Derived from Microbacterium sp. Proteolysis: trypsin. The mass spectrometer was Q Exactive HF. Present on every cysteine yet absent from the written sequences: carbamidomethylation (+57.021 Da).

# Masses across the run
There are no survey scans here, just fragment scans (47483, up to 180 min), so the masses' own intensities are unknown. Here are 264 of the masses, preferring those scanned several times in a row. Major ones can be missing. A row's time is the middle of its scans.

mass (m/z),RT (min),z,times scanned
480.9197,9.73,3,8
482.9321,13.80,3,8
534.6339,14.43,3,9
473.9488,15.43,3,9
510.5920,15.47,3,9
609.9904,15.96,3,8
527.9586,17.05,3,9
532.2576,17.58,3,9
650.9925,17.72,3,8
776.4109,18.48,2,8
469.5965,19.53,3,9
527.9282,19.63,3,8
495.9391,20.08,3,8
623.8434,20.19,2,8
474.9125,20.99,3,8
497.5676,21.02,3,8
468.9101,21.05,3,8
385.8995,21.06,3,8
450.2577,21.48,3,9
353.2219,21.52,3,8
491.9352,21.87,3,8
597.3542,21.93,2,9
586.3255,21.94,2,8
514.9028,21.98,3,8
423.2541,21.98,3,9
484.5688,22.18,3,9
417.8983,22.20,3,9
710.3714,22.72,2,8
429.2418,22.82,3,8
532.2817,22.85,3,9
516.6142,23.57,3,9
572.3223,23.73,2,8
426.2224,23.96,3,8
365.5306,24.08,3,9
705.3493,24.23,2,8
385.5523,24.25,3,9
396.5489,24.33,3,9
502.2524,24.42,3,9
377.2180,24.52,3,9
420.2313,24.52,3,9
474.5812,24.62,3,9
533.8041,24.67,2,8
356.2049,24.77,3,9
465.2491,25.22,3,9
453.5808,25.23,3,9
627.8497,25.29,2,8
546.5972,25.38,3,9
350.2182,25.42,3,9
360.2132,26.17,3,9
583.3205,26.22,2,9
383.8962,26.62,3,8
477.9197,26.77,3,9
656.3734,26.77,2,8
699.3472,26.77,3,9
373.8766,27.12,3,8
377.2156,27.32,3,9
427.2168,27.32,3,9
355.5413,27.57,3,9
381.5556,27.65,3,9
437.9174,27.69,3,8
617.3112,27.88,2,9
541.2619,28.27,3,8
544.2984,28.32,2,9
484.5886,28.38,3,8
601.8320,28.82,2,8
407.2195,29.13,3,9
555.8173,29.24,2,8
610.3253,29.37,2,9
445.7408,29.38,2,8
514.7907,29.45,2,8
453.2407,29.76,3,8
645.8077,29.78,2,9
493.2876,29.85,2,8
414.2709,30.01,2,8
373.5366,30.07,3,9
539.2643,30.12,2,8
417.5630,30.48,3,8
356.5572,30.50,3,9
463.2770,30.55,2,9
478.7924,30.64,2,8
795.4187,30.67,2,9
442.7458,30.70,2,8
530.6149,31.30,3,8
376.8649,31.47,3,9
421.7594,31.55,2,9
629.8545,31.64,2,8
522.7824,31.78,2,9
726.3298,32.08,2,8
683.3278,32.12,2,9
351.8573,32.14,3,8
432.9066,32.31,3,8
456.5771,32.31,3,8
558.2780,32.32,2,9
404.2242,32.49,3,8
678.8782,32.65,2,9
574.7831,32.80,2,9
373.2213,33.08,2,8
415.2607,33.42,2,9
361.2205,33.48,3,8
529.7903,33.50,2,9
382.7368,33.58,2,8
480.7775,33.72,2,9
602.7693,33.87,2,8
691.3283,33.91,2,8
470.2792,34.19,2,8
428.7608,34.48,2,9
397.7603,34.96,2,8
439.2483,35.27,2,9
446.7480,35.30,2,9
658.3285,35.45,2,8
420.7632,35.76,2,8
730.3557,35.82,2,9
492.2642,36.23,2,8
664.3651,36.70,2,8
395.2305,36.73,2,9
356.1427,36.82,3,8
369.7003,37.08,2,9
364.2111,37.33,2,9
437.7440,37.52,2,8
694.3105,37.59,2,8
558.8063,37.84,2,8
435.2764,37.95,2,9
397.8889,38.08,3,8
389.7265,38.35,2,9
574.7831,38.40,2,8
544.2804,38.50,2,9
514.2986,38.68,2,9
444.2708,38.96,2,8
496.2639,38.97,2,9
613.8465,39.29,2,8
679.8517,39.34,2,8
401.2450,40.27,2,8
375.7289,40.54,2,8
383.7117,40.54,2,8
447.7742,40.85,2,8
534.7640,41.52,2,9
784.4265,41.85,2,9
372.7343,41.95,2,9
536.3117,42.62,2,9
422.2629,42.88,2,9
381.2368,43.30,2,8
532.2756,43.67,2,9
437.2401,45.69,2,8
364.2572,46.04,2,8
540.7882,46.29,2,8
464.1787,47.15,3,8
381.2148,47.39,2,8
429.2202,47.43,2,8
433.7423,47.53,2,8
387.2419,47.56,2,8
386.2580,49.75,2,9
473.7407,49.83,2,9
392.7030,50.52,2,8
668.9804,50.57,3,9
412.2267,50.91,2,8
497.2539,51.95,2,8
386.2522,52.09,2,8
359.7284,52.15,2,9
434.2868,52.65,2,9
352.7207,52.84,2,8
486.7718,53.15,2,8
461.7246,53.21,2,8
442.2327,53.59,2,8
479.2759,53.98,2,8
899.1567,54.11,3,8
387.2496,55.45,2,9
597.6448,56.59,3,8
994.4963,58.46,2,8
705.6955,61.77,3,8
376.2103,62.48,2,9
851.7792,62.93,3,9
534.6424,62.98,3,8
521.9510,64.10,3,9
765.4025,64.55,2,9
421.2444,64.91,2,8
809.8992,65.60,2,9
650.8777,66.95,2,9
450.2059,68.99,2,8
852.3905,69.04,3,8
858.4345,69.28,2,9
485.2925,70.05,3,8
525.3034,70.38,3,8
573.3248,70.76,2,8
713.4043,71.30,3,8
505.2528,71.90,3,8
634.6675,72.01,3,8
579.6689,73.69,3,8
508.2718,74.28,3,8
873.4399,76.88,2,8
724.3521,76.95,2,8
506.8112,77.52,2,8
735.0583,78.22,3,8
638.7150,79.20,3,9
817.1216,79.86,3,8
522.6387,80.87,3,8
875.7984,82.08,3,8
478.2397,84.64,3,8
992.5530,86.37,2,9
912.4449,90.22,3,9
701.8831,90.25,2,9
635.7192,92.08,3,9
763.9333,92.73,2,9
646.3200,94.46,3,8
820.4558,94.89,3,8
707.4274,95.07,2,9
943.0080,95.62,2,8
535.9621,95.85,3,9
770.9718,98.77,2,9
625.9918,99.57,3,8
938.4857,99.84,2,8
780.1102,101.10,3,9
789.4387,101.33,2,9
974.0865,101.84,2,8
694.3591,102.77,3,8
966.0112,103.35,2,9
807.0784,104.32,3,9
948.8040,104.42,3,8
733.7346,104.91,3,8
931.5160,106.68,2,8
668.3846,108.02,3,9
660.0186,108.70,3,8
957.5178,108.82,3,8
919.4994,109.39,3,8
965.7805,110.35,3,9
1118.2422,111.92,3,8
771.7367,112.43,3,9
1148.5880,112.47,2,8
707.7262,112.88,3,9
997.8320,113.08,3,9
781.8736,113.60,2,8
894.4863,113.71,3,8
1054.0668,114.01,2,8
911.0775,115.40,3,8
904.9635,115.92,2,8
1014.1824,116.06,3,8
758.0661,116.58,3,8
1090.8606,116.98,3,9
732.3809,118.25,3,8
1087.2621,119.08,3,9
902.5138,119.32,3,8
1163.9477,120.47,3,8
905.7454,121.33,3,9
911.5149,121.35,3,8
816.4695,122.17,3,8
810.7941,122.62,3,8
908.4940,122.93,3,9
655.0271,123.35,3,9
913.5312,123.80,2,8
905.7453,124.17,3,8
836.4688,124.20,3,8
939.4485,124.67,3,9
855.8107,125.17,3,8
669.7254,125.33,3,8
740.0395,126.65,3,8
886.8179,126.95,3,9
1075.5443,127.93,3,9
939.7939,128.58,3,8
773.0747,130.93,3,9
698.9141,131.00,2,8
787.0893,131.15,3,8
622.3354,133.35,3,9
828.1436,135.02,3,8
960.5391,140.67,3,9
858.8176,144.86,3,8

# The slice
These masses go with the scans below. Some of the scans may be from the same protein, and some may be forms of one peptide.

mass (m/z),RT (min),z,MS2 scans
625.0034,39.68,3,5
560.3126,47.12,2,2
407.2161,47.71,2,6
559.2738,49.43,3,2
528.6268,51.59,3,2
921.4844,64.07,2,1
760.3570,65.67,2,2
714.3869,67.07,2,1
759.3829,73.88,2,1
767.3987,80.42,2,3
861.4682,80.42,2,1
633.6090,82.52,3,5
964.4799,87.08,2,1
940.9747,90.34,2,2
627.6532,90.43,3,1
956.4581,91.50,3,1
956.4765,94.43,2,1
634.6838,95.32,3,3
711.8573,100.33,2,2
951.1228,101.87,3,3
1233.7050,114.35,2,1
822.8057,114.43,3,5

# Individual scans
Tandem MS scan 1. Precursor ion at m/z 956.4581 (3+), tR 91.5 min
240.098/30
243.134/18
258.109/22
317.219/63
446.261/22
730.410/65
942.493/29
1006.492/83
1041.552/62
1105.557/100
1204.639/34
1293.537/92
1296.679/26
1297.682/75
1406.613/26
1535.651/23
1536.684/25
Peak labels: 240.10 (internal-EQ-H2O), 243.13 (internal-LE), 258.11 (internal-EQ), 317.22 (y3), 446.26 (y4), 730.41 (y7), 942.49 (y9-CH4SO), 1006.49 (y9), 1041.55 (y10-CH4SO), 1105.56 (y10), 1204.64 (y11), 1293.54 (b12), 1406.61 (b13), 1535.65 (b14)
Best candidate: MTTTSHFDSVDALEQVVEM[+15.9949]GQVEGIK, good, 90%

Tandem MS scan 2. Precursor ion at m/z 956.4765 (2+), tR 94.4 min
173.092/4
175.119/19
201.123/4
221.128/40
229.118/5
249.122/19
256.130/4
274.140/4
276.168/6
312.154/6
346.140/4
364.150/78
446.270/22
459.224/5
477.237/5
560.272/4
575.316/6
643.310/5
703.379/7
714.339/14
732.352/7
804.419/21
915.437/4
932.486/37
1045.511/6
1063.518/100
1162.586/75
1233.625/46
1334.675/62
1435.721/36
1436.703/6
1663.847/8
Peak labels: 173.09 (internal-TA), 175.12 (y1), 201.12 (internal-DL-CO), 221.13 (a2), 229.12 (internal-DL), 249.12 (b2), 256.13 (internal-TTA-H2O), 274.14 (internal-TTA), 276.17 (y2), 346.14 (b3-H2O), 364.15 (b3), 446.27 (y4), 459.22 (b4-H2O), 477.24 (b4), 560.27 (b5-H2O), 575.32 (y5), 703.38 (y6), 732.35 (b7-H2O), 804.42 (y7), 915.44 (y8-NH3), 932.49 (y8), 1045.51 (y9-H2O), 1063.52 (y9), 1162.59 (y10), 1233.63 (y11), 1334.68 (y12), 1435.72 (y13), 1663.85 (y15)
Best candidate: TFDLTTAVMQTQEGLTR, firm, 99%
Protein: adenosine deaminase (add1, A0A4Y4B7Y2, Microbacterium maritypicum)

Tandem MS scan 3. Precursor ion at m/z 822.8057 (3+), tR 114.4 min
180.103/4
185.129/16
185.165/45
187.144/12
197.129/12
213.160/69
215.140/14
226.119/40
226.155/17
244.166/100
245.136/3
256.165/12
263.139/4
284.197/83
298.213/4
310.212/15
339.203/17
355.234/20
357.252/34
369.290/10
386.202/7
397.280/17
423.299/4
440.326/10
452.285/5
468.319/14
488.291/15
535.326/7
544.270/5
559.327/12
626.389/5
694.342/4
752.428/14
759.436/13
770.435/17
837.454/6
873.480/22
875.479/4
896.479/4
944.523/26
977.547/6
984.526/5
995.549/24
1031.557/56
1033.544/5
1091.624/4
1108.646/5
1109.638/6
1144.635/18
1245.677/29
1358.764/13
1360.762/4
Peak labels: 185.13 (internal-AL), 185.17 (a2), 187.14 (internal-LT-CO), 197.13 (internal-LT-H2O), 213.16 (b2), 215.14 (internal-LT), 226.12 (internal-PQ), 226.16 (y2-H2O), 244.17 (y2), 256.17 (internal-ALA), 284.20 (b3), 339.20 (internal-PQI), 355.23 (internal-QIL), 357.25 (y3), 386.20 (internal-LSAN), 397.28 (b4), 440.33 (a5), 452.29 (internal-PQIL), 468.32 (b5), 488.29 (y4), 559.33 (y5), 626.39 (b7), 752.43 (b9-H2O), 759.44 (y7), 770.44 (b9), 873.48 (y8), 944.52 (y9), 977.55 (b11-H2O), 995.55 (b11), 1031.56 (y10), 1091.62 (b12-NH3), 1108.65 (b12), 1144.64 (y11), 1245.68 (y12), 1358.76 (y13)
Best candidate: LVALAGTGSPQILTLSANSLAMLPK, firm, 99%

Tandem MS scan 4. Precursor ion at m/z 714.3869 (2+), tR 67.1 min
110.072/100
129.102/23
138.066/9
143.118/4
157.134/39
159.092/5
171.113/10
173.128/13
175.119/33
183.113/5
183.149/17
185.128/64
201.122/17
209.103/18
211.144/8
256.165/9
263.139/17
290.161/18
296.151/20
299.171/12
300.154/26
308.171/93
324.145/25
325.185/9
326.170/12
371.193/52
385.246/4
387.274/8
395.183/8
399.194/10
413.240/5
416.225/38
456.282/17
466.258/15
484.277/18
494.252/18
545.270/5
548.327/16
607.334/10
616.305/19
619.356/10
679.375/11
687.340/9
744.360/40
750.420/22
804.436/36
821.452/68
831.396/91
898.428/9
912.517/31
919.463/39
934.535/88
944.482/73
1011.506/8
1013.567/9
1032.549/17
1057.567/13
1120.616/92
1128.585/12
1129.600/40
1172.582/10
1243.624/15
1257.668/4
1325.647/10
Peak labels: 157.13 (a2), 175.12 (y1), 185.13 (b2), 299.17 (b3), 325.19 (internal-NPL), 326.17 (internal-PLD), 619.36 (y5), 804.44 (y7), 919.46 (y8), 1032.55 (y9), 1129.60 (y10)
Best candidate: LANPLDGQAPYLR, firm, 99%
Protein: Phenylalanine--tRNA ligase beta subunit (pheT, A0AAJ5VDG8, Microbacterium maritypicum)
Further peaks fit a co-eluting peptide: VAHWLAAYELVR (2+), giving 171.11 (b2), 308.17 (b3), 387.27 (y3), 494.25 (b4), 607.33 (b5), 679.38 (y5), 821.45 (y7), 934.54 (y8), 1120.62 (y9), 1257.67 (y10)

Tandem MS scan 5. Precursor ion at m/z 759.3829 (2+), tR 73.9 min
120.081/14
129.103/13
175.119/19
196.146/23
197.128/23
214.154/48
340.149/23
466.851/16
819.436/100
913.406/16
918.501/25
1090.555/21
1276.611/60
Peak labels: 120.08 (imm(F)), 175.12 (y1), 197.13 (internal-VP), 214.15 (a2), 340.15 (b3-NH3), 819.44 (y7), 918.50 (y8), 1090.56 (y10), 1276.61 (y12)
Best candidate: QLDAGDVPFEIGTR, good, 90%

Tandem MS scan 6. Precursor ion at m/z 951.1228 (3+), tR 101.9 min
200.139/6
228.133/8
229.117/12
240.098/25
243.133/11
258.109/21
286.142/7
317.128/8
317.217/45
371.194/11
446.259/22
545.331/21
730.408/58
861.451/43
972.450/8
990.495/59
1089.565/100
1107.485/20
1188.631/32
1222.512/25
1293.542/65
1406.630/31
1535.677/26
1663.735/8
Against scan 1, the neutral mass is about 16.01 Da lighter. Shared peaks include that scan's b12, b13, b14, y3, y4 and y7. Shifted by that mass: scan 1's y9 to 990.50, y10 to 1089.57, y11 to 1188.63.
Peak labels: 200.14 (internal-QV-CO), 228.13 (internal-QV), 229.12 (internal-VE), 240.10 (internal-EQ-H2O), 243.13 (internal-LE), 258.11 (internal-EQ), 286.14 (internal-VDA), 317.13 (internal-MGQ), 317.22 (y3), 371.19 (internal-LEQ), 446.26 (y4), 545.33 (y5), 730.41 (y7), 861.45 (y8), 990.50 (y9), 1089.57 (y10), 1107.49 (b10), 1188.63 (y11), 1222.51 (b11), 1293.54 (b12), 1406.63 (b13), 1535.68 (b14), 1663.74 (b15)
Best candidate: MTTTSHFDSVDALEQVVEMGQVEGIK, firm, 99%

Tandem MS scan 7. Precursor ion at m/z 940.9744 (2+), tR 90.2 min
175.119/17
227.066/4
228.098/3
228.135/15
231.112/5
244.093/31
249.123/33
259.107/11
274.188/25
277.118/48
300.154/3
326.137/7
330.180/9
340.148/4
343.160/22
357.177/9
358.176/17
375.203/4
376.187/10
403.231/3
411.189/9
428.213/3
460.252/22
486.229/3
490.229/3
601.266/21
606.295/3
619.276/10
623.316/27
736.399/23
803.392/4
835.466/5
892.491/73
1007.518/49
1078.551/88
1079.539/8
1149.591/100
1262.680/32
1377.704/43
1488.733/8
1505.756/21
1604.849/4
Peak labels: 175.12 (y1), 228.14 (internal-VQ), 244.09 (internal-QD), 249.12 (a2), 259.11 (b2-H2O), 274.19 (y2), 277.12 (b2), 300.15 (internal-DLA), 343.16 (internal-VQD), 357.18 (internal-QDL), 358.18 (b3-H2O), 375.20 (internal-FVQ), 376.19 (b3), 403.23 (y3), 428.21 (internal-QDLA), 460.25 (y4), 490.23 (internal-FVQD), 601.27 (b5-H2O), 606.30 (y5-NH3), 619.28 (b5), 623.32 (y5), 736.40 (y6), 803.39 (b7), 835.47 (y7), 892.49 (y8), 1007.52 (y9), 1078.55 (y10), 1149.59 (y11), 1262.68 (y12), 1377.70 (y13), 1488.73 (y14-NH3), 1505.76 (y14)
Best candidate: EFVQDLAADGVIYGEVR, firm, 99%
Protein: adenosine deaminase (add1, A0A4Y4B7Y2, Microbacterium maritypicum)

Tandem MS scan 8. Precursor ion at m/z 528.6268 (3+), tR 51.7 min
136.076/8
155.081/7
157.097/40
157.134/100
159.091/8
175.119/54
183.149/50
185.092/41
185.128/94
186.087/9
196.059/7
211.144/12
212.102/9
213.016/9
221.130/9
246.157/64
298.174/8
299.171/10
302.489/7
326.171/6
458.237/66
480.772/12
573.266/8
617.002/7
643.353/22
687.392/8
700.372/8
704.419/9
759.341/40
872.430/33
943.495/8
Compared with scan 4, the neutral mass is about 156.10 Da heavier. Recurring here: that scan's b2, b3 and y1.
Peak labels: 136.08 (imm(Y)), 157.13 (a2), 175.12 (y1), 183.15 (internal-PL-CO), 185.13 (b2), 186.09 (internal-AN), 211.14 (internal-PL), 212.10 (internal-NP), 299.17 (b3), 326.17 (internal-PLD), 480.77 (y8++), 643.35 (y11++), 687.39 (y5-NH3), 700.37 (y12++), 704.42 (y5)
Best candidate: LANPLDGQAPYLRR, good, 90%
Protein: Phenylalanine--tRNA ligase beta subunit (pheT, A0AAJ5VDG8, Microbacterium maritypicum)

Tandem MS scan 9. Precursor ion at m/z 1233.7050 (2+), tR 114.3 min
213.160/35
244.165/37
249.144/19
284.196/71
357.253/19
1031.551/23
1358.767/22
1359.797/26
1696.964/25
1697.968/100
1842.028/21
Same neutral mass as scan 3, at another charge and at about the same time. Shared peaks include scan 3's b2, b3, y2, y3, y10 and y13.
Peak labels: 213.16 (b2), 244.17 (y2), 284.20 (b3), 357.25 (y3), 1031.55 (y10), 1358.77 (y13), 1696.96 (y16)
Best candidate: LVALAGTGSPQILTLSANSLAMLPK, good, 90%

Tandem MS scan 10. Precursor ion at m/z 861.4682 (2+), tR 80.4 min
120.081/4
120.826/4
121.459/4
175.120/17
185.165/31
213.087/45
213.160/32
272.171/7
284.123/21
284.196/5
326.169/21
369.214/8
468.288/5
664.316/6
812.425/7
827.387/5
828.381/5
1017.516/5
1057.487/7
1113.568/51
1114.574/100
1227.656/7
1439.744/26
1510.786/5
Peak labels: 120.08 (imm(F)), 175.12 (y1), 185.17 (a2), 213.16 (b2), 272.17 (y2), 284.12 (internal-APD), 284.20 (b3), 326.17 (internal-PDL), 468.29 (y4), 812.43 (y8), 1113.57 (y11)
Best candidate: VIAPDLPGFGESAPVPR, good, 90%

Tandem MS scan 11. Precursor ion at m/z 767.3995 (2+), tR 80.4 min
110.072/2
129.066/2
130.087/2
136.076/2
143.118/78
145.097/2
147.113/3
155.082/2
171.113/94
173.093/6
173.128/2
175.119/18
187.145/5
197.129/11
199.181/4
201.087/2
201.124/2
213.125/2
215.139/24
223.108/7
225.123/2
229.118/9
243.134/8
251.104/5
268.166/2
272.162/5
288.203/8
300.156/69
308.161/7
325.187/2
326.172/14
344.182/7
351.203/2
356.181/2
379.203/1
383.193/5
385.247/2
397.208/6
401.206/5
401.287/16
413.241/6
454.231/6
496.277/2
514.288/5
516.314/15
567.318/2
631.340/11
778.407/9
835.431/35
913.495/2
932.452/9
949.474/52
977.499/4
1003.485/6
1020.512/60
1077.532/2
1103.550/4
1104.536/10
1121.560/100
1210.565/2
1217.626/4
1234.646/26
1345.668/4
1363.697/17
Peak labels: 143.12 (a2), 145.10 (internal-TA-CO), 155.08 (internal-TA-H2O), 171.11 (b2), 173.09 (internal-TA), 175.12 (y1), 187.15 (internal-IT-CO), 197.13 (internal-IT-H2O), 201.12 (internal-VE-CO), 215.14 (internal-IT), 225.12 (internal-EI-H2O), 229.12 (internal-VE), 243.13 (internal-EI), 272.16 (a3), 288.20 (y2), 300.16 (b3), 326.17 (internal-EIT-H2O), 344.18 (internal-EIT), 385.25 (a4), 401.29 (y3), 413.24 (b4), 496.28 (b5-H2O), 514.29 (b5), 516.31 (y4), 567.32 (b6-H2O), 631.34 (y5), 778.41 (y6), 835.43 (y7), 932.45 (y8-NH3), 949.47 (y8), 1003.49 (y9-NH3), 1020.51 (y9), 1103.55 (y10-H2O), 1104.54 (y10-NH3), 1121.56 (y10), 1217.63 (y11-NH3), 1234.65 (y11), 1345.67 (y12-H2O), 1363.70 (y12)
Best candidate: AVEITANGFDDIIR, firm, 99%

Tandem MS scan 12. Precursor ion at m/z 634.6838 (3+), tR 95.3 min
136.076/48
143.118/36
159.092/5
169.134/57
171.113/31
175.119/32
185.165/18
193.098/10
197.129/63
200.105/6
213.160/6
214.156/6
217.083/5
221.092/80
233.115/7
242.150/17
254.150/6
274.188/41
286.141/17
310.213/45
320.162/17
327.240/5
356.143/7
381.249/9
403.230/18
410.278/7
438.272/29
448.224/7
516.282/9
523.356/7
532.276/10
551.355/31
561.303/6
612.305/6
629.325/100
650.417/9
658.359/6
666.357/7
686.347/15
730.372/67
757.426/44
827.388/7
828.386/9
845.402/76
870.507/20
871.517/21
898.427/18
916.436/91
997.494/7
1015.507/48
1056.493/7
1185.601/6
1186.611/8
Peak labels: no ion series assigned
Best candidate: no peptide assigned

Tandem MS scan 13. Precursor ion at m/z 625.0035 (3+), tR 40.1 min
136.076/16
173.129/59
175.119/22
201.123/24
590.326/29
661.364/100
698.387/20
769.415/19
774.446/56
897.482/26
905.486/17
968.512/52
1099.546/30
Peak labels: 175.12 (y1), 590.33 (y5), 661.36 (y6), 698.39 (b6), 769.42 (b7), 774.45 (y7), 897.48 (b8), 905.49 (y8), 968.51 (b9), 1099.55 (b10)
Best candidate: VLRAEEAQAMIASEAKR, firm, 99%

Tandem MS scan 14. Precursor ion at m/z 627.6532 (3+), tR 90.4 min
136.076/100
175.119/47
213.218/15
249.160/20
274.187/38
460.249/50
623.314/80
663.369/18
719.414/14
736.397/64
Same neutral mass as scan 7, in a different charge state and at about the same time. Recurring here: that scan's y1, y2, y4, y5 and y6.
Peak labels: 136.08 (imm(Y)), 175.12 (y1), 274.19 (y2), 460.25 (y4), 623.31 (y5), 736.40 (y6)
Best candidate: EFVQDLAADGVIYGEVR, good, 90%
Protein: adenosine deaminase (add1, A0A4Y4B7Y2, Microbacterium maritypicum)

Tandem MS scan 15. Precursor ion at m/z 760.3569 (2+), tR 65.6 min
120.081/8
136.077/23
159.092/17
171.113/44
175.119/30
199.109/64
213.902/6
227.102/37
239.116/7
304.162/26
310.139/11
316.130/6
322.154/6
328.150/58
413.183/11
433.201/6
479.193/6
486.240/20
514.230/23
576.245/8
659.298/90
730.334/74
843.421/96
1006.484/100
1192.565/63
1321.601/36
Peak labels: 136.08 (imm(Y)), 159.09 (imm(W)), 171.11 (a2), 175.12 (y1), 199.11 (b2), 227.10 (internal-PE), 304.16 (y2), 310.14 (b3-H2O), 316.13 (internal-EW), 328.15 (b3), 413.18 (internal-PEW), 433.20 (y3), 479.19 (internal-EWY), 514.23 (b4), 576.25 (internal-PEWY), 659.30 (y5), 730.33 (y6), 843.42 (y7), 1006.48 (y8), 1192.57 (y9), 1321.60 (y10)
Best candidate: TPEWYLAPEEER, firm, 99%
Protein: Chlorite dismutase family protein (NMQ05_16305, A0ACD4B4R4, Microbacterium maritypicum)

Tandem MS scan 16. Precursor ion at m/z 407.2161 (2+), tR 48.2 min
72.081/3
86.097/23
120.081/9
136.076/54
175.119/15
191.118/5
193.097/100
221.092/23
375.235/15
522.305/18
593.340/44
Peak labels: 86.10 (imm(L/I)), 120.08 (imm(F)), 136.08 (imm(Y)), 175.12 (y1), 193.10 (a2), 221.09 (b2), 375.24 (y3), 522.31 (y4), 593.34 (y5)
Best candidate: GYAFSLR, firm, 99%
Protein: Phenylalanine--tRNA ligase beta subunit (pheT, A0AAJ5VDG8, Microbacterium maritypicum)

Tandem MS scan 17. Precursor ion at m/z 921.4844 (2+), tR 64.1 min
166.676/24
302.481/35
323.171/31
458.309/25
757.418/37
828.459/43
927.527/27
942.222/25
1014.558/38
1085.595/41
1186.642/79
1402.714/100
Peak labels: 323.17 (b4-H2O), 458.31 (y4), 757.42 (y7), 828.46 (y8), 927.53 (y9), 1014.56 (y10), 1085.60 (y11), 1186.64 (y12), 1402.71 (y14)
Best candidate: GPSVVDTTASVAPSDLVAR, good, 90%

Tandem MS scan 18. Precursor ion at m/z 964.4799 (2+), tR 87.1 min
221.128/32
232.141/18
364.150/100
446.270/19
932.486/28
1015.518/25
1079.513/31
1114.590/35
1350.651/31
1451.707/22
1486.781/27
Against scan 2, the neutral mass is about 16.01 Da heavier. Shared peaks include scan 2's b3, y4 and y8. Moved by the same mass: scan 2's y9 to 1079.51, y12 to 1350.65, y13 to 1451.71.
Peak labels: 221.13 (a2), 364.15 (b3), 446.27 (y4), 932.49 (y8), 1015.52 (y9-CH4SO), 1079.51 (y9), 1350.65 (y12), 1451.71 (y13)
Best candidate: TFDLTTAVM[+15.9949]QTQEGLTR, good, 90%
Protein: adenosine deaminase (add1, A0A4Y4B7Y2, Microbacterium maritypicum)

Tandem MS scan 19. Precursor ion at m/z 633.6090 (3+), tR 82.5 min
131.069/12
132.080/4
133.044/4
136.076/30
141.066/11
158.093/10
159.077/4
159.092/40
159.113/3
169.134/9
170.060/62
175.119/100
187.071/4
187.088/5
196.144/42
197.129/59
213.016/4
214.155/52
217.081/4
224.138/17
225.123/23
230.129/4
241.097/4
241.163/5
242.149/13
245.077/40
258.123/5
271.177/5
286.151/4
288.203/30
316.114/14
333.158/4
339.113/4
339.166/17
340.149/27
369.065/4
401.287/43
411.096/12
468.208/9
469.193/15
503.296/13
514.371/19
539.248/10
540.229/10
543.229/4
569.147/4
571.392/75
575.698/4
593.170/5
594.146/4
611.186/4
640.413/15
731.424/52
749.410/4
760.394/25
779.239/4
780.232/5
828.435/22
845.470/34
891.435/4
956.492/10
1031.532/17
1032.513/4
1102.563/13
Peak labels: no ion series assigned
Best candidate: not identified

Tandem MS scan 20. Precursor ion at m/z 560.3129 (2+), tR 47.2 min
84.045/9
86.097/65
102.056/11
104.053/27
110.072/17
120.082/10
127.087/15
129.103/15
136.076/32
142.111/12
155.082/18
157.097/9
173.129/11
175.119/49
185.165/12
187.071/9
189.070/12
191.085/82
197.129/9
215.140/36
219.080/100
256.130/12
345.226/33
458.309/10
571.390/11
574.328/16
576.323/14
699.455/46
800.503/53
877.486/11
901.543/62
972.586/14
Peak labels: 86.10 (imm(L/I)), 104.05 (imm(M)), 155.08 (b2-CH4SO), 175.12 (y1), 191.09 (a2), 219.08 (b2), 256.13 (b3-CH4SO), 345.23 (y3), 458.31 (y4), 571.39 (y5), 699.46 (y7), 800.50 (y8), 901.54 (y9), 972.59 (y10)
Best candidate: M[+15.9949]ATTGALIGLR, firm, 99%
Protein: 3-phosphoshikimate 1-carboxyvinyltransferase (aroA, A0AAD3X473, Microbacterium maritypicum)

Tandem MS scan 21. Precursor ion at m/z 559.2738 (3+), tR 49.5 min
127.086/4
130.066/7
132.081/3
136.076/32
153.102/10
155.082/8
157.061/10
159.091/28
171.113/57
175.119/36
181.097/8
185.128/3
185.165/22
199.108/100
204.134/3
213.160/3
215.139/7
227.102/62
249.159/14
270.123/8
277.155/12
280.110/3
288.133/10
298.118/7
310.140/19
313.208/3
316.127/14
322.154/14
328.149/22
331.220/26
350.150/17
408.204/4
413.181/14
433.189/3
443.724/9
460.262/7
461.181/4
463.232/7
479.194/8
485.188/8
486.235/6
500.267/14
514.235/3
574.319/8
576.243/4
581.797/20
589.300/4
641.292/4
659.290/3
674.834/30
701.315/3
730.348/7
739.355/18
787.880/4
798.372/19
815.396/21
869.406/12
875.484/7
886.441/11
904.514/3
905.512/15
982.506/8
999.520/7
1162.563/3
Compared with scan 15, this peptide measures about 156.10 Da heavier. Recurring here: that scan's b2, b3, b4 and y1. Moved by the same mass: that scan's y2 to 460.26 (y3 here), y3 to 589.30 (y4 here), y5 to 815.40 (y6 here), y6 to 886.44 (y7 here), y7 to 999.52 (y8 here).
Peak labels: 136.08 (imm(Y)), 159.09 (imm(W)), 171.11 (a2), 175.12 (y1), 181.10 (b2-H2O), 185.13 (internal-LA), 199.11 (b2), 227.10 (internal-PE), 249.16 (internal-YL-CO), 277.16 (internal-YL), 288.13 (internal-EW-CO), 298.12 (internal-EW-H2O), 310.14 (b3-H2O), 313.21 (y2-H2O), 316.13 (internal-EW), 322.15 (internal-WY-CO), 328.15 (b3), 331.22 (y2), 350.15 (internal-WY), 408.20 (y6++), 413.18 (internal-PEW), 443.72 (y7++), 460.26 (y3), 461.18 (internal-EWY-H2O), 463.23 (internal-WYL), 479.19 (internal-EWY), 485.19 (internal-PEEE), 486.24 (a4), 500.27 (y8++), 514.24 (b4), 576.24 (internal-PEWY), 581.80 (y9++), 589.30 (y4), 641.29 (internal-PEEER), 659.29 (b5-H2O), 674.83 (y10++), 701.32 (y5-NH3), 730.35 (y11-H2O++), 739.36 (y11++), 787.88 (y12++), 798.37 (y6-NH3), 815.40 (y6), 869.41 (y7-NH3), 886.44 (y7), 982.51 (y8-NH3), 999.52 (y8)
Best candidate: TPEWYLAPEEERR, firm, 99%
Protein: Chlorite dismutase family protein (NMQ05_16305, A0ACD4B4R4, Microbacterium maritypicum)

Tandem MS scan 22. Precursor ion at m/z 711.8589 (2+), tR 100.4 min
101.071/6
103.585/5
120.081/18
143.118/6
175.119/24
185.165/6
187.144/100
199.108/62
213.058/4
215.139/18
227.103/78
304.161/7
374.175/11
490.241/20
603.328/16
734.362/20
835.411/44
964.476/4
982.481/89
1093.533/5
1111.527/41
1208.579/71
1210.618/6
Peak labels: 120.08 (imm(F)), 175.12 (y1), 187.14 (a2), 199.11 (internal-PE-CO), 215.14 (b2), 227.10 (internal-PE), 304.16 (y2), 490.24 (y3), 603.33 (y4), 734.36 (y5), 835.41 (y6), 964.48 (y7-H2O), 982.48 (y7), 1111.53 (y8), 1208.58 (y9)
Best candidate: TLPEFTMLWER, firm, 99%
Protein: 3-phosphoshikimate 1-carboxyvinyltransferase (aroA, A0AAD3X473, Microbacterium maritypicum)

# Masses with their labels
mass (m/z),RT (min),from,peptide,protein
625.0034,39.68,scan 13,VLRAEEAQAMIASEAKR,-
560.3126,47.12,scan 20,M[+15.9949]ATTGALIGLR,aroA
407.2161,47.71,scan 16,GYAFSLR,pheT
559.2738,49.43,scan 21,TPEWYLAPEEERR,Chlorite dismutase family protein (A0ACD4B4R4)
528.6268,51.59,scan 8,LANPLDGQAPYLRR,pheT
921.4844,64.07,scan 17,GPSVVDTTASVAPSDLVAR,-
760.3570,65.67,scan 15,TPEWYLAPEEER,Chlorite dismutase family protein (A0ACD4B4R4)
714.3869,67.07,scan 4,LANPLDGQAPYLR,pheT
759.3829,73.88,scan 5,QLDAGDVPFEIGTR,-
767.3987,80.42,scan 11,AVEITANGFDDIIR,-
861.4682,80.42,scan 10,VIAPDLPGFGESAPVPR,-
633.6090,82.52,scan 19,unassigned,-
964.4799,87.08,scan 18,TFDLTTAVM[+15.9949]QTQEGLTR,add1
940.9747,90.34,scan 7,EFVQDLAADGVIYGEVR,add1
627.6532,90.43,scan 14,EFVQDLAADGVIYGEVR,add1
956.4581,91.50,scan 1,MTTTSHFDSVDALEQVVEM[+15.9949]GQVEGIK,-
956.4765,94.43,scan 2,TFDLTTAVMQTQEGLTR,add1
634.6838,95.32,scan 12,unassigned,-
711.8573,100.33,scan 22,TLPEFTMLWER,aroA
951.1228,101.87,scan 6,MTTTSHFDSVDALEQVVEMGQVEGIK,-
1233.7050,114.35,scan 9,LVALAGTGSPQILTLSANSLAMLPK,-
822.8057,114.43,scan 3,LVALAGTGSPQILTLSANSLAMLPK,-

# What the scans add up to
- Scans 2, 7, 14 and 18: 2 peptides of adenosine deaminase (add1, A0A4Y4B7Y2, Microbacterium maritypicum). These scans cover residues 75-91 and 95-111 of its 371 residues.
- Scans 4, 8 and 16: 3 peptides of Phenylalanine--tRNA ligase beta subunit (pheT, A0AAJ5VDG8, Microbacterium maritypicum). These scans cover residues 175-181 and 551-564 of its 836 residues.
- Scans 15 and 21: 2 peptides of Chlorite dismutase family protein (NMQ05_16305, A0ACD4B4R4, Microbacterium maritypicum). These scans cover residues 133-145 of its 226 residues.
- Scans 20 and 22: 2 peptides of 3-phosphoshikimate 1-carboxyvinyltransferase (aroA, A0AAD3X473, Microbacterium maritypicum). These scans cover residues 399-409 and 424-434 of its 438 residues.